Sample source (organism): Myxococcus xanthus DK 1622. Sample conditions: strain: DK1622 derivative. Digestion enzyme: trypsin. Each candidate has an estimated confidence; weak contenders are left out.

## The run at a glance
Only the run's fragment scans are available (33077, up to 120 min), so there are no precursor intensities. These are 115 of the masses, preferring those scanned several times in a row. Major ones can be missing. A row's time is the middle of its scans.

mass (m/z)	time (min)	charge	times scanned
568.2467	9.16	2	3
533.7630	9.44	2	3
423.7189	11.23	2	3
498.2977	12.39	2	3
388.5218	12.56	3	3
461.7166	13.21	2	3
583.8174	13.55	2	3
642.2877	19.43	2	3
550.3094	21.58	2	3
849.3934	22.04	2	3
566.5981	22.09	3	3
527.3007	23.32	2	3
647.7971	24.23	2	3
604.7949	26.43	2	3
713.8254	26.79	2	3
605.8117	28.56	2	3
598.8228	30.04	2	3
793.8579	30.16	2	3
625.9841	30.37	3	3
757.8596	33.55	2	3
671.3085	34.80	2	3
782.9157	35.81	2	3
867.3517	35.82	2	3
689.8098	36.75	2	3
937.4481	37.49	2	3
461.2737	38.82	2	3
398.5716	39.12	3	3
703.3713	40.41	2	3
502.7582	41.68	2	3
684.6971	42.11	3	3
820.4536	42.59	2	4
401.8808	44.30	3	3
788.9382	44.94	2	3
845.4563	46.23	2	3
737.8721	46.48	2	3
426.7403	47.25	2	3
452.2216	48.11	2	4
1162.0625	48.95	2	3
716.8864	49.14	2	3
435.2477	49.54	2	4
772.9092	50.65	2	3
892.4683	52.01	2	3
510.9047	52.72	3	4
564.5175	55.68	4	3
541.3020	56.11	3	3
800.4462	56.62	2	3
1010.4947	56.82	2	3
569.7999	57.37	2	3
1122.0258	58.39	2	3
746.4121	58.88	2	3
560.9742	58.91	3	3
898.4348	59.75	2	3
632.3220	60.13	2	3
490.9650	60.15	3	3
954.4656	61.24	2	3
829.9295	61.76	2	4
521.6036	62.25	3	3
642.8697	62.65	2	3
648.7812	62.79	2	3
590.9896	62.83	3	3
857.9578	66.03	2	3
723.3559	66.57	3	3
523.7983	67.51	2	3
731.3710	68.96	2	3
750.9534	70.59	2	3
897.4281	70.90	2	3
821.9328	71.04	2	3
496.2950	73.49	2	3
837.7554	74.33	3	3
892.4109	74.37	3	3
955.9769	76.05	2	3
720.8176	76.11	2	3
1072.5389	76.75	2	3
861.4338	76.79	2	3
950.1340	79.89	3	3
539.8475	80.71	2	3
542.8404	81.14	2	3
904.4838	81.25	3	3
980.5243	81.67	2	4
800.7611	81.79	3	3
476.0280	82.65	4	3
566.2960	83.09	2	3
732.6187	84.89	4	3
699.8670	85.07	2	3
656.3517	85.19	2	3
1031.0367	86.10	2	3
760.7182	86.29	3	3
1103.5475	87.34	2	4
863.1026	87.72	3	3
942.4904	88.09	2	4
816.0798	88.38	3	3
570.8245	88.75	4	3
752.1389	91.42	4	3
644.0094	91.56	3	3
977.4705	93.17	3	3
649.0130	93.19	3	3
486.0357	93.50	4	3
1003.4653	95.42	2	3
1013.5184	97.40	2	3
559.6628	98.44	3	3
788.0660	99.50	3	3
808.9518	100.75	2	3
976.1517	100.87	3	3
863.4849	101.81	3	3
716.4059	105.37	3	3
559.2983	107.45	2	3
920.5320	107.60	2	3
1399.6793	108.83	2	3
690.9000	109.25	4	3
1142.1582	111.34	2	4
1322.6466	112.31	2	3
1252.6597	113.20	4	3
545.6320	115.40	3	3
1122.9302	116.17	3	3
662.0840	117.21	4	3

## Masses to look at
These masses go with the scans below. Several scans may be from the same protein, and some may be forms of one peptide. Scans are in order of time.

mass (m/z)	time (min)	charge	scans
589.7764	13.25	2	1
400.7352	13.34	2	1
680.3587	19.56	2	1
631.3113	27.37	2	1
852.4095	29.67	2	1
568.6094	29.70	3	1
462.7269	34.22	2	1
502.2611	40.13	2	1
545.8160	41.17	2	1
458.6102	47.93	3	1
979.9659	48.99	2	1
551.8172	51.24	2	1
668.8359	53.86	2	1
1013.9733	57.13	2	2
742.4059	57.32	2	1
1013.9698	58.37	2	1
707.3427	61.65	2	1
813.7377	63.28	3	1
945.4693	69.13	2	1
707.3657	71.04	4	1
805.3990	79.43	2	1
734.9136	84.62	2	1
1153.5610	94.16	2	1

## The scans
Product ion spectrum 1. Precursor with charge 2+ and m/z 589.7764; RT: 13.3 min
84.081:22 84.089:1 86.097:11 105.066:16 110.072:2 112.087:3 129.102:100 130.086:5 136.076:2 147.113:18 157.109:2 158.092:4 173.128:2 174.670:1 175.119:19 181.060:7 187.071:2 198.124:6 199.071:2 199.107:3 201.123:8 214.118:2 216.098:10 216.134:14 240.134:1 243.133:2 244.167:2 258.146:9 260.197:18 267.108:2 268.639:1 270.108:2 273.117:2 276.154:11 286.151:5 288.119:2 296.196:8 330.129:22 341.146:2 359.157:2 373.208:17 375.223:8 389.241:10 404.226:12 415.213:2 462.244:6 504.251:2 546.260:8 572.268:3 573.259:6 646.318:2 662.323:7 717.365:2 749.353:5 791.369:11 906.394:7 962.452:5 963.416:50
Candidate sequences:
#1 SKGDEAEWTR (confidence 0.99)
Protein: Alpha-2-macroglobulin (MXAN_2974, Q1D840)
Annotation: 175.119 = y1 | 462.244 = y3 | 662.323 = y5 | 791.369 = y6 | 906.394 = y7 | 963.416 = y8 | 546.260 = y9++ | 216.134 = b2 | 359.157 = b7++ | 157.109 = y1-H2O | 158.092 = y1-NH3 | 198.124 = b2-H2O | 199.107 = b2-NH3 | 330.129 = int. EAE | 84.081 = immonium K-NH3 | 112.087 = immonium R-NH3
Looks chimeric with: SQGTSAAAMPEK, 2+, precursor 589.28. Ions: 147.113 = y1 | 216.098 = b2 | 273.117 = b3 | 276.154 = y2 | 373.208 = y3 | 504.251 = y4 | 717.365 = y7

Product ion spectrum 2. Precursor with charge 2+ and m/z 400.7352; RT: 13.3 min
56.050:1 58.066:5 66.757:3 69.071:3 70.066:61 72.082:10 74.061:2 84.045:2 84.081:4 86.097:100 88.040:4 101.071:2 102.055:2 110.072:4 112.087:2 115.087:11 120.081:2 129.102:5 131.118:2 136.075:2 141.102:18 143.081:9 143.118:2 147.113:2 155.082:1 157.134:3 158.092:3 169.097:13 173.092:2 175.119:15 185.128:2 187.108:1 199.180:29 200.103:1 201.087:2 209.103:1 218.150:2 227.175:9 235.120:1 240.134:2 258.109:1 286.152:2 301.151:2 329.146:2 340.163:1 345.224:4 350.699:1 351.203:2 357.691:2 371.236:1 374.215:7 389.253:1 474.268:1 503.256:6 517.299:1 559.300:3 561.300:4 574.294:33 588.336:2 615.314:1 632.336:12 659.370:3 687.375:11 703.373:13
Candidate sequences:
#1 ILAEAQR (confidence 0.95)
Protein: a variant or close relative of Alpha-2-macroglobulin (MXAN_2974, Q1D840)
Annotation: 175.119 = y1 | 374.215 = y3 | 503.256 = y4 | 574.294 = y5 | 687.375 = y6 | 227.175 = b2 | 158.092 = y1-NH3 | 286.152 = y2-NH3 | 199.180 = a2 | 157.134 = int. LA-CO | 173.092 = int. AE-CO | 185.128 = int. LA | 200.103 = int. AQ | 201.087 = int. AE | 329.146 = int. EAQ | 84.045 = immonium E-H2O | 86.097 = immonium L/I | 101.071 = immonium Q | 102.055 = immonium E | 112.087 = immonium R-NH3

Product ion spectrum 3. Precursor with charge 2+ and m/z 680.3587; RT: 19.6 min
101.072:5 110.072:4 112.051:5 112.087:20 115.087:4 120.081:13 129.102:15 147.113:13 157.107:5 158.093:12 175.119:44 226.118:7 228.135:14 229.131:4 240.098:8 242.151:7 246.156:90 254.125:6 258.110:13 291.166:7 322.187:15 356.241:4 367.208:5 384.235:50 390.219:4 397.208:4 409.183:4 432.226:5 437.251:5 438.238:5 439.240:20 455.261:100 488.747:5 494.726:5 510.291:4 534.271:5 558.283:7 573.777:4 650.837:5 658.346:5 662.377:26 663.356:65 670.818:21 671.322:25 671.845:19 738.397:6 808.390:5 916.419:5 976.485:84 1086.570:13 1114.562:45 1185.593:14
Candidate sequences:
#1 LNRPATFQGEAR (confidence 0.99)
Protein: Alpha-2-macroglobulin (MXAN_2974, Q1D840)
Annotation: 175.119 = y1 | 246.156 = y2 | 808.390 = y7 | 976.485 = y9 | 488.747 = y9++ | 228.135 = b2 | 384.235 = b3 | 1114.562 = b10 | 1185.593 = b11 | 157.107 = y1-H2O | 158.093 = y1-NH3 | 229.131 = y2-NH3 | 558.283 = y10-NH3++ | 367.208 = b3-NH3 | 356.241 = a3 | 1086.570 = a10 | 671.845 = prec-NH3++ | 240.098 = int. GEA-H2O | 258.110 = int. GEA | 439.240 = int. NRPA | 101.072 = immonium Q | 112.087 = immonium R-NH3 | 120.081 = immonium F

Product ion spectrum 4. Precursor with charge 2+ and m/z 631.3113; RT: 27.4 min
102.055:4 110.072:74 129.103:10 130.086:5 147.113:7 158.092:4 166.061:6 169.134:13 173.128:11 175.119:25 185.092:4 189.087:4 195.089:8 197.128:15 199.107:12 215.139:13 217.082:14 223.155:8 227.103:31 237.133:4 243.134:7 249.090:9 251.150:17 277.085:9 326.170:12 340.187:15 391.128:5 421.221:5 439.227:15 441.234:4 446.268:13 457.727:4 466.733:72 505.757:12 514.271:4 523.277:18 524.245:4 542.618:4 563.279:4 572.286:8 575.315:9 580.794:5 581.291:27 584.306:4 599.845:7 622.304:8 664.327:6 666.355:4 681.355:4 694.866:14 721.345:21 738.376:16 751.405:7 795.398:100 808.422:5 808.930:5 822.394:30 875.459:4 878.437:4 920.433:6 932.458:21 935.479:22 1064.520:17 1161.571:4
Candidate sequences:
#1 TDLHGYETAVR (confidence 0.99)
Protein: Alpha-2-macroglobulin (MXAN_2974, Q1D840)
Annotation: 175.119 = y1 | 446.268 = y4 | 575.315 = y5 | 738.376 = y6 | 795.398 = y7 | 932.458 = y8 | 466.733 = y8++ | 523.277 = y9++ | 580.794 = y10++ | 217.082 = b2 | 524.245 = b5 | 158.092 = y1-NH3 | 721.345 = y6-NH3 | 457.727 = y8-H2O++ | 514.271 = y9-H2O++ | 189.087 = a2 | 622.304 = prec-H2O++ | 195.089 = int. HG | 223.155 = int. LH-CO | 251.150 = int. LH | 102.055 = immonium E | 110.072 = immonium H
Looks chimeric with: VPELTGTESTAR, 2+, precursor 630.83. Ions: 197.128 = b2 | 326.170 = b3 | 563.279 = y5 | 664.327 = y6 | 822.394 = y8 | 935.479 = y9 | 1064.520 = y10 | 1161.571 = y11

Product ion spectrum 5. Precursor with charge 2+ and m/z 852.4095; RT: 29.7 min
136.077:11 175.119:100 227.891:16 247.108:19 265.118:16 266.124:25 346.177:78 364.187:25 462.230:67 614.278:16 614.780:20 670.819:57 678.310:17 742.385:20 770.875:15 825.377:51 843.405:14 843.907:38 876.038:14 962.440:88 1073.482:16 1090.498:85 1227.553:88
Candidate sequences:
#1 YTVLHQHFTDTADR (confidence 0.99)
Protein: Alpha-2-macroglobulin (MXAN_2974, Q1D840)
Annotation: 175.119 = y1 | 462.230 = y4 | 678.310 = y6 | 825.377 = y7 | 962.440 = y8 | 1090.498 = y9 | 1227.553 = y10 | 614.278 = y10++ | 670.819 = y11++ | 770.875 = y13++ | 265.118 = b2 | 364.187 = b3 | 742.385 = b6 | 1073.482 = y9-NH3 | 247.108 = b2-H2O | 346.177 = b3-H2O | 843.405 = prec-H2O++ | 843.907 = prec-NH3++ | 266.124 = int. HQ | 136.077 = immonium Y | 614.780 = y10++ isotope

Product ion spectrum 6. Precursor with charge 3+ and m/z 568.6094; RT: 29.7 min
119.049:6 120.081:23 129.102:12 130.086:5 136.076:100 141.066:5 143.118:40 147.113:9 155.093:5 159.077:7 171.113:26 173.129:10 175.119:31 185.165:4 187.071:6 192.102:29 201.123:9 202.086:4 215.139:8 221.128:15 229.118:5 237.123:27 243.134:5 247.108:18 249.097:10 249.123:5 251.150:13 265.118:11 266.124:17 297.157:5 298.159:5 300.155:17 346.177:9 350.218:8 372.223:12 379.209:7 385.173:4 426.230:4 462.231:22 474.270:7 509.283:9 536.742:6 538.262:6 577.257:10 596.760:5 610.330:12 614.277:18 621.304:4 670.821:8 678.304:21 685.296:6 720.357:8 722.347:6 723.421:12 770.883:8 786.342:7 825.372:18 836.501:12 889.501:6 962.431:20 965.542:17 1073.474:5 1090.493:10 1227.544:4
Same neutral mass as scan 5, at another charge and at about the same time. Recurring here: that scan's y6, y7, y8, y9, y10, y10++, y11++ and y13++.
Candidate sequences:
#1 YTVLHQHFTDTADR (confidence 0.99)
Protein: Alpha-2-macroglobulin (MXAN_2974, Q1D840)
Annotation: 175.119 = y1 | 462.231 = y4 | 577.257 = y5 | 678.304 = y6 | 825.372 = y7 | 962.431 = y8 | 1090.493 = y9 | 1227.544 = y10 | 614.277 = y10++ | 670.821 = y11++ | 720.357 = y12++ | 770.883 = y13++ | 265.118 = b2 | 1073.474 = y9-NH3 | 536.742 = y9-H2O++ | 247.108 = b2-H2O | 346.177 = b3-H2O | 237.123 = a2 | 159.077 = int. AD-CO | 173.129 = int. TV-CO | 187.071 = int. AD | 201.123 = int. TV | 221.128 = int. FT-CO | 249.123 = int. FT | 251.150 = int. LH | 266.124 = int. HQ | 350.218 = int. VLH | 379.209 = int. LHQ | 120.081 = immonium F | 136.076 = immonium Y
Looks chimeric with: AVELLTHGPAK, 2+, precursor 568.33. Ions: 147.113 = y1 | 171.113 = b2 | 300.155 = b3 | 372.223 = y4 | 509.283 = y5 | 610.330 = y6 | 836.501 = y8 | 965.542 = y9

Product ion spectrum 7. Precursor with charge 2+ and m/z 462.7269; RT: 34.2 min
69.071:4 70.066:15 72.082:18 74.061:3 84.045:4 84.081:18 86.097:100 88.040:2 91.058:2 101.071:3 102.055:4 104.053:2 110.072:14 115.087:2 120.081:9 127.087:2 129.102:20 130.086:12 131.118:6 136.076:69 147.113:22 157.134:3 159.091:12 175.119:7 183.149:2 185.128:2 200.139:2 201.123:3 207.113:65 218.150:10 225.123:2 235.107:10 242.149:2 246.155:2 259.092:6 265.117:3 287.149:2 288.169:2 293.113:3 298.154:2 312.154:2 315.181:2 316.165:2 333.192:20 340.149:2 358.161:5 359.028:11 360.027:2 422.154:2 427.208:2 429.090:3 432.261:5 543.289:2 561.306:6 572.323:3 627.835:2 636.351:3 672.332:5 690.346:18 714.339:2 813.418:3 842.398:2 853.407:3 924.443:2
Candidate sequences:
#1 AYEEVWK (confidence 0.99)
Protein: Alpha-2-macroglobulin (MXAN_2974, Q1D840)
Annotation: 147.113 = y1 | 333.192 = y2 | 432.261 = y3 | 561.306 = y4 | 690.346 = y5 | 853.407 = y6 | 427.208 = y6++ | 235.107 = b2 | 129.102 = y1-H2O | 130.086 = y1-NH3 | 315.181 = y2-H2O | 316.165 = y2-NH3 | 543.289 = y4-H2O | 672.332 = y5-H2O | 207.113 = a2 | 924.443 = prec | 259.092 = int. EE | 265.117 = int. YE-CO | 293.113 = int. YE | 340.149 = int. EEV-H2O | 358.161 = int. EEV | 422.154 = int. YEE | 72.082 = immonium V | 84.045 = immonium E-H2O | 84.081 = immonium K-NH3 | 102.055 = immonium E | 136.076 = immonium Y | 159.091 = immonium W

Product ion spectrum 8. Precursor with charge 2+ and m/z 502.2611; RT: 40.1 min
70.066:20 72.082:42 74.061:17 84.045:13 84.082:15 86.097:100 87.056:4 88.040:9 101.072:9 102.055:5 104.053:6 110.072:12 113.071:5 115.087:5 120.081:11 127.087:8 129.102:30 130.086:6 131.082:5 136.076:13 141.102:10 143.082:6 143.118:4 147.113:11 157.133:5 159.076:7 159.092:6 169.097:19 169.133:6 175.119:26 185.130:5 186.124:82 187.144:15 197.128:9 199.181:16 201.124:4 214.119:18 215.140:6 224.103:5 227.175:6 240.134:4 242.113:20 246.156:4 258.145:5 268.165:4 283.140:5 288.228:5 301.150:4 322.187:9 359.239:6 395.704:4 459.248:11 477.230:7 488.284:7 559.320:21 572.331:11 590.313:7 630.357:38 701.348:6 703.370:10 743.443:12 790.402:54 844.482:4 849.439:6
Candidate sequences:
#1 NVSMLHFR (confidence 0.99)
Protein: Alpha-2-macroglobulin (MXAN_2974, Q1D840)
Annotation: 175.119 = y1 | 322.187 = y2 | 459.248 = y3 | 572.331 = y4 | 703.370 = y5 | 790.402 = y6 | 395.704 = y6++ | 214.119 = b2 | 301.150 = b3 | 283.140 = b3-H2O | 87.056 = a1 | 186.124 = a2 | 72.082 = immonium V | 86.097 = immonium L/I | 104.053 = immonium M | 110.072 = immonium H | 120.081 = immonium F
Looks chimeric with: ASTLAAELAR, 2+, precursor 501.78. Ions: 159.076 = b2 | 246.156 = y2 | 359.239 = y3 | 488.284 = y4 | 559.320 = y5 | 630.357 = y6 | 743.443 = y7

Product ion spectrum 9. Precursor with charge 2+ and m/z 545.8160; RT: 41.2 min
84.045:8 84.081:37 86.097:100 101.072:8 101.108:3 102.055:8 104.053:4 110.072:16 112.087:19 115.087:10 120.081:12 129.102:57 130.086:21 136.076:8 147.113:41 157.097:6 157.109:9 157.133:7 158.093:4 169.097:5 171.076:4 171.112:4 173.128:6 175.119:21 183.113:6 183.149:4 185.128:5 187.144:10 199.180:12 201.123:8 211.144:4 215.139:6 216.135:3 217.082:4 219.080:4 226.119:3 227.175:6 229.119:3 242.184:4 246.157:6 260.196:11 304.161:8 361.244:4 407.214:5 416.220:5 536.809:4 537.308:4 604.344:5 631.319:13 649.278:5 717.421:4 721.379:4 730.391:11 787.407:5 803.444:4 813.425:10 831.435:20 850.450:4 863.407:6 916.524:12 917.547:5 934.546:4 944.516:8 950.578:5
Candidate sequences:
#1 RPTFEVTLK (confidence 0.99)
Protein: Alpha-2-macroglobulin (MXAN_2974, Q1D840)
Annotation: 147.113 = y1 | 260.196 = y2 | 361.244 = y3 | 631.319 = b5 | 730.391 = b6 | 831.435 = b7 | 416.220 = b7++ | 944.516 = b8 | 129.102 = y1-H2O | 130.086 = y1-NH3 | 242.184 = y2-H2O | 813.425 = b7-H2O | 407.214 = b7-H2O++ | 803.444 = a7 | 916.524 = a8 | 536.809 = prec-H2O++ | 173.128 = int. VT-CO | 183.113 = int. VT-H2O | 187.144 = int. TL-CO | 201.123 = int. VT | 215.139 = int. TL | 229.119 = int. EV | 84.045 = immonium E-H2O | 84.081 = immonium K-NH3 | 86.097 = immonium L/I | 101.108 = immonium K | 102.055 = immonium E | 112.087 = immonium R-NH3 | 120.081 = immonium F | 537.308 = prec-H2O++ isotope

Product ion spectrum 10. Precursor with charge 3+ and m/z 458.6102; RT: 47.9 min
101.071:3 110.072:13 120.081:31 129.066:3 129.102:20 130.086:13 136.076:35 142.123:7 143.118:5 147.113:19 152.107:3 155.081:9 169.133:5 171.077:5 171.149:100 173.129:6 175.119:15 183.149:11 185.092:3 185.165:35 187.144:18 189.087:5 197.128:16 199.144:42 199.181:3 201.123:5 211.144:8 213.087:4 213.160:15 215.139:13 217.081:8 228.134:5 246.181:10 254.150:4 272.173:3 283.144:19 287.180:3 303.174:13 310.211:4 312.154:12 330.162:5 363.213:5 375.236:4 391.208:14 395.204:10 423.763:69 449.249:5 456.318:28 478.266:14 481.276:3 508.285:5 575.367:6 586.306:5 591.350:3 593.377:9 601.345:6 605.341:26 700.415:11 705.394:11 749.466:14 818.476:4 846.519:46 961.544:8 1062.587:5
Candidate sequences:
#1 VVLTDPGVHPLVK (confidence 0.99)
Protein: Alpha-2-macroglobulin (MXAN_2974, Q1D840)
Annotation: 147.113 = y1 | 246.181 = y2 | 456.318 = y4 | 593.377 = y5 | 749.466 = y7 | 375.236 = y7++ | 846.519 = y8 | 423.763 = y8++ | 961.544 = y9 | 481.276 = y9++ | 1062.587 = y10 | 199.144 = b2 | 508.285 = b10++ | 129.102 = y1-H2O | 130.086 = y1-NH3 | 171.149 = a2 | 155.081 = int. PG | 183.149 = int. PL-CO | 185.092 = int. DP-CO | 185.165 = int. VL-CO | 187.144 = int. LT-CO | 189.087 = int. TD-CO | 197.128 = int. LT-H2O | 211.144 = int. PL | 213.087 = int. DP | 213.160 = int. VL | 215.139 = int. LT | 217.081 = int. TD | 254.150 = int. PGV | 310.211 = int. PLV | 391.208 = int. PGVH | 601.345 = int. PGVHPL | 110.072 = immonium H

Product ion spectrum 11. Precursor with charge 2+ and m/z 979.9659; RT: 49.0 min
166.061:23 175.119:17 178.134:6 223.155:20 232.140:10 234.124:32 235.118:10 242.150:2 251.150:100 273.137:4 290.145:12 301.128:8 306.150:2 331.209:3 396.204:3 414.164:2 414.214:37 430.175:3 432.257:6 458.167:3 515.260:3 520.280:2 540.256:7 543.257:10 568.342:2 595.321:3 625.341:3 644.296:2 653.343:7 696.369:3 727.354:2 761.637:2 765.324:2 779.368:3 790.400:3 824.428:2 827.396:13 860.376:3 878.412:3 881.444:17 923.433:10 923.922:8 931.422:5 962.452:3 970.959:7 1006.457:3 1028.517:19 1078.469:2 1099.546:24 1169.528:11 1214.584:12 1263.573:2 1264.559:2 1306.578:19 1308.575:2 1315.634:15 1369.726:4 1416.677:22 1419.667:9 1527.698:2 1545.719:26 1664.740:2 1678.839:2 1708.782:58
Candidate sequences:
#1 LHYETTDAFGQTYTVGR (confidence 0.99)
Protein: Alpha-2-macroglobulin (MXAN_2974, Q1D840)
Annotation: 175.119 = y1 | 232.140 = y2 | 331.209 = y3 | 432.257 = y4 | 595.321 = y5 | 696.369 = y6 | 824.428 = y7 | 881.444 = y8 | 1028.517 = y9 | 1099.546 = y10 | 1214.584 = y11 | 1315.634 = y12 | 1416.677 = y13 | 1545.719 = y14 | 1708.782 = y15 | 923.433 = y16++ | 251.150 = b2 | 414.214 = b3 | 543.257 = b4 | 644.296 = b5 | 860.376 = b7 | 931.422 = b8 | 1263.573 = b11 | 396.204 = b3-H2O | 223.155 = a2 | 515.260 = a4 | 970.959 = prec-H2O++ | 273.137 = int. HY-CO | 301.128 = int. HY | 430.175 = int. HYE

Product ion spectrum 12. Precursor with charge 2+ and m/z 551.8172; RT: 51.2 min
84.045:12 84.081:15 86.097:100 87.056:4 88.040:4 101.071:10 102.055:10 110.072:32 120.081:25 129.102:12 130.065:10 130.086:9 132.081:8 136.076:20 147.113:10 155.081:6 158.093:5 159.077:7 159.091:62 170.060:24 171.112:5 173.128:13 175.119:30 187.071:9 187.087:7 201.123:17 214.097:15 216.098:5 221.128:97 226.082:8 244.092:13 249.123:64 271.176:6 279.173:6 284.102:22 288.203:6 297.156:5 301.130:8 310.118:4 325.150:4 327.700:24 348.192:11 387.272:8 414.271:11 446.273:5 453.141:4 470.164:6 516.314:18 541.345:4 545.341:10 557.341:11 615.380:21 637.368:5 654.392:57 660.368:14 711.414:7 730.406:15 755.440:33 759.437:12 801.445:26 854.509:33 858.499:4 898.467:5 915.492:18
Candidate sequences:
#1 TFVTPPLTAR (confidence 0.99)
Protein: Alpha-2-macroglobulin (MXAN_2974, Q1D840)
Annotation: 175.119 = y1 | 557.341 = y5 | 279.173 = y5++ | 654.392 = y6 | 327.700 = y6++ | 755.440 = y7 | 854.509 = y8 | 249.123 = b2 | 348.192 = b3 | 158.093 = y1-NH3 | 637.368 = y6-NH3 | 221.128 = a2 | 173.128 = int. VT-CO | 201.123 = int. VT | 86.097 = immonium L/I | 120.081 = immonium F

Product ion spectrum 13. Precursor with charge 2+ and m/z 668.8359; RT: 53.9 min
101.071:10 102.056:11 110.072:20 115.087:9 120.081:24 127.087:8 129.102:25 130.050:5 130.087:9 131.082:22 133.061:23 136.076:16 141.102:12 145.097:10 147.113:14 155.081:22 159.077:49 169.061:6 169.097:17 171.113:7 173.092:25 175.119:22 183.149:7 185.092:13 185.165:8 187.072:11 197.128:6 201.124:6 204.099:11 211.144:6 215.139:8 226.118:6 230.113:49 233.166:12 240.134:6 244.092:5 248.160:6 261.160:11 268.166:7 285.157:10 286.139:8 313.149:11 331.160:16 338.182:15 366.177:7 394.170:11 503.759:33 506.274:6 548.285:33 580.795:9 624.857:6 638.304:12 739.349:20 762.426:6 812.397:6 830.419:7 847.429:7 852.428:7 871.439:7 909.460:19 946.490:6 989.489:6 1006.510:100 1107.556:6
Candidate sequences:
#1 SAATPGLTWNYR (confidence 0.99)
Protein: Alpha-2-macroglobulin (MXAN_2974, Q1D840)
Annotation: 175.119 = y1 | 338.182 = y2 | 638.304 = y4 | 739.349 = y5 | 852.428 = y6 | 909.460 = y7 | 1006.510 = y8 | 503.759 = y8++ | 1107.556 = y9 | 159.077 = b2 | 230.113 = b3 | 331.160 = b4 | 989.489 = y8-NH3 | 580.795 = y10-H2O++ | 313.149 = b4-H2O | 131.082 = a2 | 127.087 = int. PG-CO | 145.097 = int. AT-CO | 155.081 = int. PG | 171.113 = int. GL | 173.092 = int. AT | 197.128 = int. LT-H2O | 215.139 = int. LT | 268.166 = int. PGL | 136.076 = immonium Y

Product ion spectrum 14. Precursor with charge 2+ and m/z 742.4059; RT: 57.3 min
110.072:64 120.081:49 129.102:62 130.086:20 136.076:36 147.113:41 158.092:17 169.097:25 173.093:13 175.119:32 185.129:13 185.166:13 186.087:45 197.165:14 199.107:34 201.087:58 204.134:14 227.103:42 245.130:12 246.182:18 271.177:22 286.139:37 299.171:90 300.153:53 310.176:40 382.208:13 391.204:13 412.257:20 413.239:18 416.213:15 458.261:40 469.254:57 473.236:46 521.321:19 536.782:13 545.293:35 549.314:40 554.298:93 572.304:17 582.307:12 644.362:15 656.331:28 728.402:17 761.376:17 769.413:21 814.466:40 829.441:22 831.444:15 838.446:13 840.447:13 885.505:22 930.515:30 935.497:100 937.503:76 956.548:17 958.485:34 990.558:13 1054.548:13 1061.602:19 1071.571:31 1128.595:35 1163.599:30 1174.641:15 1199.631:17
Candidate sequences:
#1 NALLHPGQVPFYK (confidence 0.99)
Protein: Alpha-2-macroglobulin (MXAN_2974, Q1D840)
Annotation: 147.113 = y1 | 310.176 = y2 | 554.298 = y4 | 838.446 = y7 | 935.497 = y8 | 536.782 = y9++ | 186.087 = b2 | 299.171 = b3 | 412.257 = b4 | 549.314 = b5 | 831.444 = b8 | 930.515 = b9 | 1174.641 = b11 | 129.102 = y1-H2O | 130.086 = y1-NH3 | 158.092 = a2 | 271.177 = a3 | 521.321 = a5 | 382.208 = int. PGQV | 110.072 = immonium H | 120.081 = immonium F | 136.076 = immonium Y

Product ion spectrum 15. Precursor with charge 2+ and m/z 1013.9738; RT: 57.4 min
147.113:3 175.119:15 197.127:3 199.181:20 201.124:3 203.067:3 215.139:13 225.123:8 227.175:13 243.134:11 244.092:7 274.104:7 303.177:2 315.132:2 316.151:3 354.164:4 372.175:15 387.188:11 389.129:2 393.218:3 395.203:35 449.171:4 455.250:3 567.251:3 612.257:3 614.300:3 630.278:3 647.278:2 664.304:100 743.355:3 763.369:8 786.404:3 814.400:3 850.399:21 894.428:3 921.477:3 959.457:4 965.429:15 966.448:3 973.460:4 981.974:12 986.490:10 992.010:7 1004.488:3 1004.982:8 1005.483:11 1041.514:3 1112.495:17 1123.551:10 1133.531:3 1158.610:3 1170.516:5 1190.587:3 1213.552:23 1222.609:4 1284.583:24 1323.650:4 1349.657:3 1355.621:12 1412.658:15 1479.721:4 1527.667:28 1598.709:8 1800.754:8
Candidate sequences:
#1 ILSDADGAATFDSVPGDGYR (confidence 0.99)
Protein: Alpha-2-macroglobulin (MXAN_2974, Q1D840)
Annotation: 175.119 = y1 | 395.203 = y3 | 567.251 = y5 | 664.304 = y6 | 763.369 = y7 | 850.399 = y8 | 965.429 = y9 | 1112.495 = y10 | 1213.552 = y11 | 1284.583 = y12 | 1355.621 = y13 | 1527.667 = y15 | 1598.709 = y16 | 1800.754 = y18 | 227.175 = b2 | 743.355 = b8 | 814.400 = b9 | 647.278 = y6-NH3 | 199.181 = a2 | 197.127 = int. VP | 201.124 = int. LS | 203.067 = int. SD | 244.092 = int. ADG | 274.104 = int. SDA | 315.132 = int. ADGA | 316.151 = int. LSD | 387.188 = int. LSDA | 389.129 = int. SDAD

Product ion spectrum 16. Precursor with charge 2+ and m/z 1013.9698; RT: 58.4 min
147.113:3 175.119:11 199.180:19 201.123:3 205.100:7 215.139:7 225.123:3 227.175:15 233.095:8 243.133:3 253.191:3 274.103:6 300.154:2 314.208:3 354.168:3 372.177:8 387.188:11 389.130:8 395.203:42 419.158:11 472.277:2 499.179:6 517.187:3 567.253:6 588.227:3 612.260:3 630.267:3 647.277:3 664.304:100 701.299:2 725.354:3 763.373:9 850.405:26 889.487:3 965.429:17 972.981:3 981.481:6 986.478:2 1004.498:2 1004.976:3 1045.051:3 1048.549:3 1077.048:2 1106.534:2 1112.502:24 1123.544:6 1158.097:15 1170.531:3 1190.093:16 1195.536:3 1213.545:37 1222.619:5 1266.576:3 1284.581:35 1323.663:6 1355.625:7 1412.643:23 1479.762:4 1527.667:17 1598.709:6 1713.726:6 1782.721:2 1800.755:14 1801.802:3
The same precursor as scan 15. The peaks in common include scan 15's y9, y10, y11, y12, y13, y15, y16 and y18.
Candidate sequences:
#1 ILSDADGAATFDSVPGDGYR (confidence 0.99)
Protein: Alpha-2-macroglobulin (MXAN_2974, Q1D840)
Annotation: 175.119 = y1 | 395.203 = y3 | 567.253 = y5 | 664.304 = y6 | 763.373 = y7 | 850.405 = y8 | 965.429 = y9 | 1112.502 = y10 | 1213.545 = y11 | 1284.581 = y12 | 1355.625 = y13 | 1412.643 = y14 | 1527.667 = y15 | 1598.709 = y16 | 1713.726 = y17 | 1800.755 = y18 | 227.175 = b2 | 314.208 = b3 | 647.277 = y6-NH3 | 1195.536 = y11-H2O | 1266.576 = y12-H2O | 725.354 = b8-H2O | 199.180 = a2 | 1004.976 = prec-H2O++ | 201.123 = int. LS | 274.103 = int. SDA | 387.188 = int. LSDA | 389.130 = int. SDAD

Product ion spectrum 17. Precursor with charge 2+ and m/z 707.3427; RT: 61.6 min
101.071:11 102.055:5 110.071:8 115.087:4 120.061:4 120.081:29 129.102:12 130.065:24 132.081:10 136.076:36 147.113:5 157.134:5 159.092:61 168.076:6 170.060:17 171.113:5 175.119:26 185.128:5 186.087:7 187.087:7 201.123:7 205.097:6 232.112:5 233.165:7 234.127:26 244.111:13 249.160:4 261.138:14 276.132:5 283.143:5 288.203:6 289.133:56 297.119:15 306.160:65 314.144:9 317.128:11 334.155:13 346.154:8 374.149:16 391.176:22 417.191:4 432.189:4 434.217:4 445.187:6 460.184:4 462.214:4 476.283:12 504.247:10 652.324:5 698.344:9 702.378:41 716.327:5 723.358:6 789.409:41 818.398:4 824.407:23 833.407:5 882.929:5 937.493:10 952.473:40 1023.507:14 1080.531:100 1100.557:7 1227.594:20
Candidate sequences:
#1 WFGAYSPESTIR (confidence 0.99)
Protein: Alpha-2-macroglobulin (MXAN_2974, Q1D840)
Annotation: 175.119 = y1 | 288.203 = y2 | 476.283 = y4 | 702.378 = y6 | 789.409 = y7 | 952.473 = y8 | 1023.507 = y9 | 1080.531 = y10 | 1227.594 = y11 | 334.155 = b2 | 391.176 = b3 | 462.214 = b4 | 306.160 = a2 | 434.217 = a4 | 698.344 = prec-H2O++ | 205.097 = int. FG | 276.132 = int. FGA | 102.055 = immonium E | 120.081 = immonium F | 136.076 = immonium Y | 159.092 = immonium W

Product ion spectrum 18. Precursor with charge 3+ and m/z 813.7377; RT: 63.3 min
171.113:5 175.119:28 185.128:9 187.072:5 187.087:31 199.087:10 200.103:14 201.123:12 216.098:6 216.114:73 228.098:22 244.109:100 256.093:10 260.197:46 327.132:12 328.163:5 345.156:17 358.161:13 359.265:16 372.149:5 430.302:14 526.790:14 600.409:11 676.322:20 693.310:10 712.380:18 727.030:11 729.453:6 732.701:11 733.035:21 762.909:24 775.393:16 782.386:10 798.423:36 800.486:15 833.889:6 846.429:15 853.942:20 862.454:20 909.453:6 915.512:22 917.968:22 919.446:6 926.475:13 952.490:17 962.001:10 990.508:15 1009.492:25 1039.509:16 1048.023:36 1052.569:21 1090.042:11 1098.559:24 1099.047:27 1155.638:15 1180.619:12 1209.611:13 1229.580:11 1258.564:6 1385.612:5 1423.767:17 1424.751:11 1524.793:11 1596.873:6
Candidate sequences:
#1 GWTDGAQQATGSVQHDAEGLAVLK (confidence 0.99)
Protein: Alpha-2-macroglobulin (MXAN_2974, Q1D840)
Annotation: 260.197 = y2 | 359.265 = y3 | 430.302 = y4 | 600.409 = y6 | 729.453 = y7 | 800.486 = y8 | 915.512 = y9 | 1052.569 = y10 | 526.790 = y10++ | 1180.619 = y11 | 1423.767 = y14 | 712.380 = y14++ | 1524.793 = y15 | 762.909 = y15++ | 798.423 = y16++ | 862.454 = y17++ | 926.475 = y18++ | 962.001 = y19++ | 990.508 = y20++ | 1048.023 = y21++ | 1098.559 = y22++ | 732.701 = y22+++ | 244.109 = b2 | 345.156 = b3 | 853.942 = y17-NH3++ | 917.968 = y18-NH3++ | 1039.509 = y21-NH3++ | 1090.042 = y22-NH3++ | 216.114 = a2 | 171.113 = int. GL | 185.128 = int. LA | 187.072 = int. DA | 200.103 = int. AQ | 328.163 = int. AQQ | 372.149 = int. DGAQ | 733.035 = y22+++ isotope

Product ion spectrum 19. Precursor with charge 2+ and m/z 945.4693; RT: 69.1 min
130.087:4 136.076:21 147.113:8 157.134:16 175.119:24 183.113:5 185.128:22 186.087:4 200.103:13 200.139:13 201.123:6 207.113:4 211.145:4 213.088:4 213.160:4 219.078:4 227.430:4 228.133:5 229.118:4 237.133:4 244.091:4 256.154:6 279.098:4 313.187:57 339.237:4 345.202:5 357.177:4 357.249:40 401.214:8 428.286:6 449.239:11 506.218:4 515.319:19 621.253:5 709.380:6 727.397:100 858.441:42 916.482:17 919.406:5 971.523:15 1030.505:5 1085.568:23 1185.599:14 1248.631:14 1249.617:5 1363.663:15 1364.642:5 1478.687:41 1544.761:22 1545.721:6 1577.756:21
Candidate sequences:
#1 LAQVDDYNLMPDSAPLK (confidence 0.99)
Protein: Alpha-2-macroglobulin (MXAN_2974, Q1D840)
Annotation: 147.113 = y1 | 357.249 = y3 | 428.286 = y4 | 515.319 = y5 | 727.397 = y7 | 858.441 = y8 | 971.523 = y9 | 1085.568 = y10 | 1248.631 = y11 | 1363.663 = y12 | 1478.687 = y13 | 1577.756 = y14 | 185.128 = b2 | 313.187 = b3 | 919.406 = b8 | 130.087 = y1-NH3 | 339.237 = y3-H2O | 709.380 = y7-H2O | 157.134 = a2 | 200.103 = int. AQ | 200.139 = int. QV-CO | 211.145 = int. PL | 213.088 = int. PD | 228.133 = int. QV | 279.098 = int. DY | 136.076 = immonium Y

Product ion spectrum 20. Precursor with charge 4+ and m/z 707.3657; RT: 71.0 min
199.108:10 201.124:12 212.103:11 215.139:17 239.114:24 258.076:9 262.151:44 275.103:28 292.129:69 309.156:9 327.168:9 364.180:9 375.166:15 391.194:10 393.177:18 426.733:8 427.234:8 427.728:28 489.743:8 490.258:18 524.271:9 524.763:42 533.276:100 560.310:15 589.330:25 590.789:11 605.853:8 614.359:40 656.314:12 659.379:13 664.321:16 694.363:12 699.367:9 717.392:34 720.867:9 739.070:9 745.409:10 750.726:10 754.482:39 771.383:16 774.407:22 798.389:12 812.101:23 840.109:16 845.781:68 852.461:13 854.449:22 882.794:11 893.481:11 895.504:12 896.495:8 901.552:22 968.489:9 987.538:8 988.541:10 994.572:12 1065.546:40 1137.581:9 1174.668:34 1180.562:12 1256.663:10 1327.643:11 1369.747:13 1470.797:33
Candidate sequences:
#1 YQTLADRPLQVTLFDPNHQVVESR (confidence 0.99)
Protein: Alpha-2-macroglobulin (MXAN_2974, Q1D840)
Annotation: 262.151 = y2 | 391.194 = y3 | 490.258 = y4 | 589.330 = y5 | 717.392 = y6 | 854.449 = y7 | 427.728 = y7++ | 968.489 = y8 | 1065.546 = y9 | 533.276 = y9++ | 1180.562 = y10 | 590.789 = y10++ | 1327.643 = y11 | 664.321 = y11++ | 720.867 = y12++ | 771.383 = y13++ | 750.726 = y19+++ | 774.407 = y20+++ | 812.101 = y21+++ | 845.781 = y22+++ | 292.129 = b2 | 393.177 = b3 | 524.271 = y9-H2O++ | 524.763 = y9-NH3++ | 275.103 = b2-NH3 | 375.166 = b3-H2O | 201.124 = int. VT | 212.103 = int. PN | 215.139 = int. TL

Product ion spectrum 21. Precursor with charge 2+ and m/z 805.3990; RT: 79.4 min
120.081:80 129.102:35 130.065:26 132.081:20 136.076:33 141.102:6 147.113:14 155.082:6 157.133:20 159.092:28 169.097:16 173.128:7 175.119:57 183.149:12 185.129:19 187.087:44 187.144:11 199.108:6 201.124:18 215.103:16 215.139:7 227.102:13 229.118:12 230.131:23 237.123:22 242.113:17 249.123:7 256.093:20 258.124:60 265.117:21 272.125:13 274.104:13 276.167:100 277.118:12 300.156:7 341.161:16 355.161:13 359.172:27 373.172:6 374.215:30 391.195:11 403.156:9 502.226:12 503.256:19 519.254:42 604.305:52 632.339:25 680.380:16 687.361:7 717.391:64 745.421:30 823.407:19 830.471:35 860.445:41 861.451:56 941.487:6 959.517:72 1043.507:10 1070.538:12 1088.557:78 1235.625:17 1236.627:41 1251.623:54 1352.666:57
Candidate sequences:
#1 AWTYEEILTEAQR (confidence 0.99)
Protein: Alpha-2-macroglobulin (MXAN_2974, Q1D840)
Annotation: 175.119 = y1 | 374.215 = y3 | 503.256 = y4 | 604.305 = y5 | 717.391 = y6 | 830.471 = y7 | 959.517 = y8 | 1088.557 = y9 | 1251.623 = y10 | 1352.666 = y11 | 258.124 = b2 | 359.172 = b3 | 341.161 = b3-H2O | 230.131 = a2 | 187.144 = int. LT-CO | 215.139 = int. LT | 237.123 = int. TY-CO | 265.117 = int. TY | 136.076 = immonium Y | 159.092 = immonium W
Looks chimeric with: VDGTFEVDLLGADTR, 2+, precursor 804.40. Ions: 215.103 = b2 | 272.125 = b3 | 276.167 = y2 | 373.172 = b4 | 391.195 = y3 | 519.254 = y5 | 632.339 = y6 | 745.421 = y7 | 860.445 = y8 | 1235.625 = y11

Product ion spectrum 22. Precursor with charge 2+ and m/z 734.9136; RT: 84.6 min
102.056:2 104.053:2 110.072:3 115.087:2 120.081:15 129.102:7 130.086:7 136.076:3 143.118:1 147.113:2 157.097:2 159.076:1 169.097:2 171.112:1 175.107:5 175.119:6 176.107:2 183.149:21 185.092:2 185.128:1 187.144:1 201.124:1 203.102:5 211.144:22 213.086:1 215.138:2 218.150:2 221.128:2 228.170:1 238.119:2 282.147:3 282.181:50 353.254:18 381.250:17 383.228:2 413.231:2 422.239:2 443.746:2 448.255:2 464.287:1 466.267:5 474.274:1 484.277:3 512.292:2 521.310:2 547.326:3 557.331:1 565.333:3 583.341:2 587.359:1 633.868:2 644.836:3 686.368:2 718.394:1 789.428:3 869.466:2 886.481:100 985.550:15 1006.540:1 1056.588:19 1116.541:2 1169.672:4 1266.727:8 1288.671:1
Candidate sequences:
#1 TTPLAVPAMLVAER (confidence 0.99)
Protein: Alpha-2-macroglobulin (MXAN_2974, Q1D840)
Annotation: 175.119 = y1 | 718.394 = y6 | 789.428 = y7 | 886.481 = y8 | 443.746 = y8++ | 985.550 = y9 | 1056.588 = y10 | 1169.672 = y11 | 1266.727 = y12 | 633.868 = y12++ | 203.102 = b2 | 484.277 = b5 | 583.341 = b6 | 185.092 = b2-H2O | 282.147 = b3-H2O | 466.267 = b5-H2O | 565.333 = b6-H2O | 175.107 = a2 | 143.118 = int. AV-CO | 169.097 = int. PA | 171.112 = int. AV | 183.149 = int. PL-CO | 185.128 = int. LA | 211.144 = int. PL | 282.181 = int. PLA | 381.250 = int. PLAV | 383.228 = int. TPLA | 512.292 = int. PAMLV | 102.056 = immonium E | 104.053 = immonium M
Looks chimeric with: KVSEIELSDDVFGTEPNAHLFYEVAK, 4+, precursor 735.12. Ions: 147.113 = y1 | 218.150 = y2 | 228.170 = b2 | 557.331 = b5 | 686.368 = b6 | 1006.540 = y8 | 1116.541 = b10 | 1288.671 = y11

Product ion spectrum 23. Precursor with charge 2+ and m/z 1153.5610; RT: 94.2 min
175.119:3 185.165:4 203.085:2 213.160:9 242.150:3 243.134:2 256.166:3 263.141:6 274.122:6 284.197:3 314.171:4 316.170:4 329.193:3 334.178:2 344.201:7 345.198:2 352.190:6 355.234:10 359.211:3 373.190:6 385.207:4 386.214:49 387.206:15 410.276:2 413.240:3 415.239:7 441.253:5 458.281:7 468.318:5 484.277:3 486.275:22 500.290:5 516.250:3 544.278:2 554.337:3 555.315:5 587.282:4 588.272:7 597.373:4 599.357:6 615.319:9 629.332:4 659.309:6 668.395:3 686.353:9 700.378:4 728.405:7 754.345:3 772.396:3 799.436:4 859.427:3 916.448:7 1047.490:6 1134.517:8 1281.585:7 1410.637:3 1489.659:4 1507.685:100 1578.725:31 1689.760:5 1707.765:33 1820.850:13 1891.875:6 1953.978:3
Candidate sequences:
#1 VLMAAIEAPEFSMGSLASDGPGR (confidence 0.99)
Protein: Alpha-2-macroglobulin (MXAN_2974, Q1D840)
Annotation: 175.119 = y1 | 329.193 = y3 | 386.214 = y4 | 588.272 = y6 | 659.309 = y7 | 772.396 = y8 | 859.427 = y9 | 916.448 = y10 | 1047.490 = y11 | 1134.517 = y12 | 1281.585 = y13 | 1410.637 = y14 | 1507.685 = y15 | 754.345 = y15++ | 1578.725 = y16 | 1707.765 = y17 | 1820.850 = y18 | 1891.875 = y19 | 213.160 = b2 | 344.201 = b3 | 415.239 = b4 | 486.275 = b5 | 599.357 = b6 | 728.405 = b7 | 799.436 = b8 | 1489.659 = y15-H2O | 1689.760 = y17-H2O | 185.165 = a2 | 458.281 = a5 | 203.085 = int. MA | 243.134 = int. IE | 256.166 = int. AAI | 274.122 = int. MAA | 314.171 = int. AIE | 316.170 = int. LMA | 385.207 = int. AAIE | 387.206 = int. LMAA

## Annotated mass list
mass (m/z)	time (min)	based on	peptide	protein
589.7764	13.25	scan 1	SKGDEAEWTR	Alpha-2-macroglobulin (Q1D840)
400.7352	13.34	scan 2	ILAEAQR	a variant or close relative of Alpha-2-macroglobulin (Q1D840)
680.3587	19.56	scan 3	LNRPATFQGEAR	Alpha-2-macroglobulin (Q1D840)
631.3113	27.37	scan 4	TDLHGYETAVR	Alpha-2-macroglobulin (Q1D840)
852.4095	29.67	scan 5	YTVLHQHFTDTADR	Alpha-2-macroglobulin (Q1D840)
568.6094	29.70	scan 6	YTVLHQHFTDTADR	Alpha-2-macroglobulin (Q1D840)
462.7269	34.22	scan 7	AYEEVWK	Alpha-2-macroglobulin (Q1D840)
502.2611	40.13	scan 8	NVSMLHFR	Alpha-2-macroglobulin (Q1D840)
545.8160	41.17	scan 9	RPTFEVTLK	Alpha-2-macroglobulin (Q1D840)
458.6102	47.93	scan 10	VVLTDPGVHPLVK	Alpha-2-macroglobulin (Q1D840)
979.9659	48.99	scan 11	LHYETTDAFGQTYTVGR	Alpha-2-macroglobulin (Q1D840)
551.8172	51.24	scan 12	TFVTPPLTAR	Alpha-2-macroglobulin (Q1D840)
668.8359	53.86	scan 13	SAATPGLTWNYR	Alpha-2-macroglobulin (Q1D840)
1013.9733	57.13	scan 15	ILSDADGAATFDSVPGDGYR	Alpha-2-macroglobulin (Q1D840)
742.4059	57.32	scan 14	NALLHPGQVPFYK	Alpha-2-macroglobulin (Q1D840)
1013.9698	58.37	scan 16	ILSDADGAATFDSVPGDGYR	Alpha-2-macroglobulin (Q1D840)
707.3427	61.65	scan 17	WFGAYSPESTIR	Alpha-2-macroglobulin (Q1D840)
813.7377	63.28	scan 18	GWTDGAQQATGSVQHDAEGLAVLK	Alpha-2-macroglobulin (Q1D840)
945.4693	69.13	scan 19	LAQVDDYNLMPDSAPLK	Alpha-2-macroglobulin (Q1D840)
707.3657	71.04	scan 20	YQTLADRPLQVTLFDPNHQVVESR	Alpha-2-macroglobulin (Q1D840)
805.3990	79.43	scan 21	AWTYEEILTEAQR	Alpha-2-macroglobulin (Q1D840)
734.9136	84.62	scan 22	TTPLAVPAMLVAER	Alpha-2-macroglobulin (Q1D840)
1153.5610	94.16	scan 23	VLMAAIEAPEFSMGSLASDGPGR	Alpha-2-macroglobulin (Q1D840)

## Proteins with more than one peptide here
- Scans 1, 2, 3, 4, 5, 6, 7, 8, 9, 10, 11, 12, 13, 14, 15, 16, 17, 18, 19, 20, 21, 22 and 23: 21 peptides of Alpha-2-macroglobulin (MXAN_2974, Q1D840) or of its close relatives.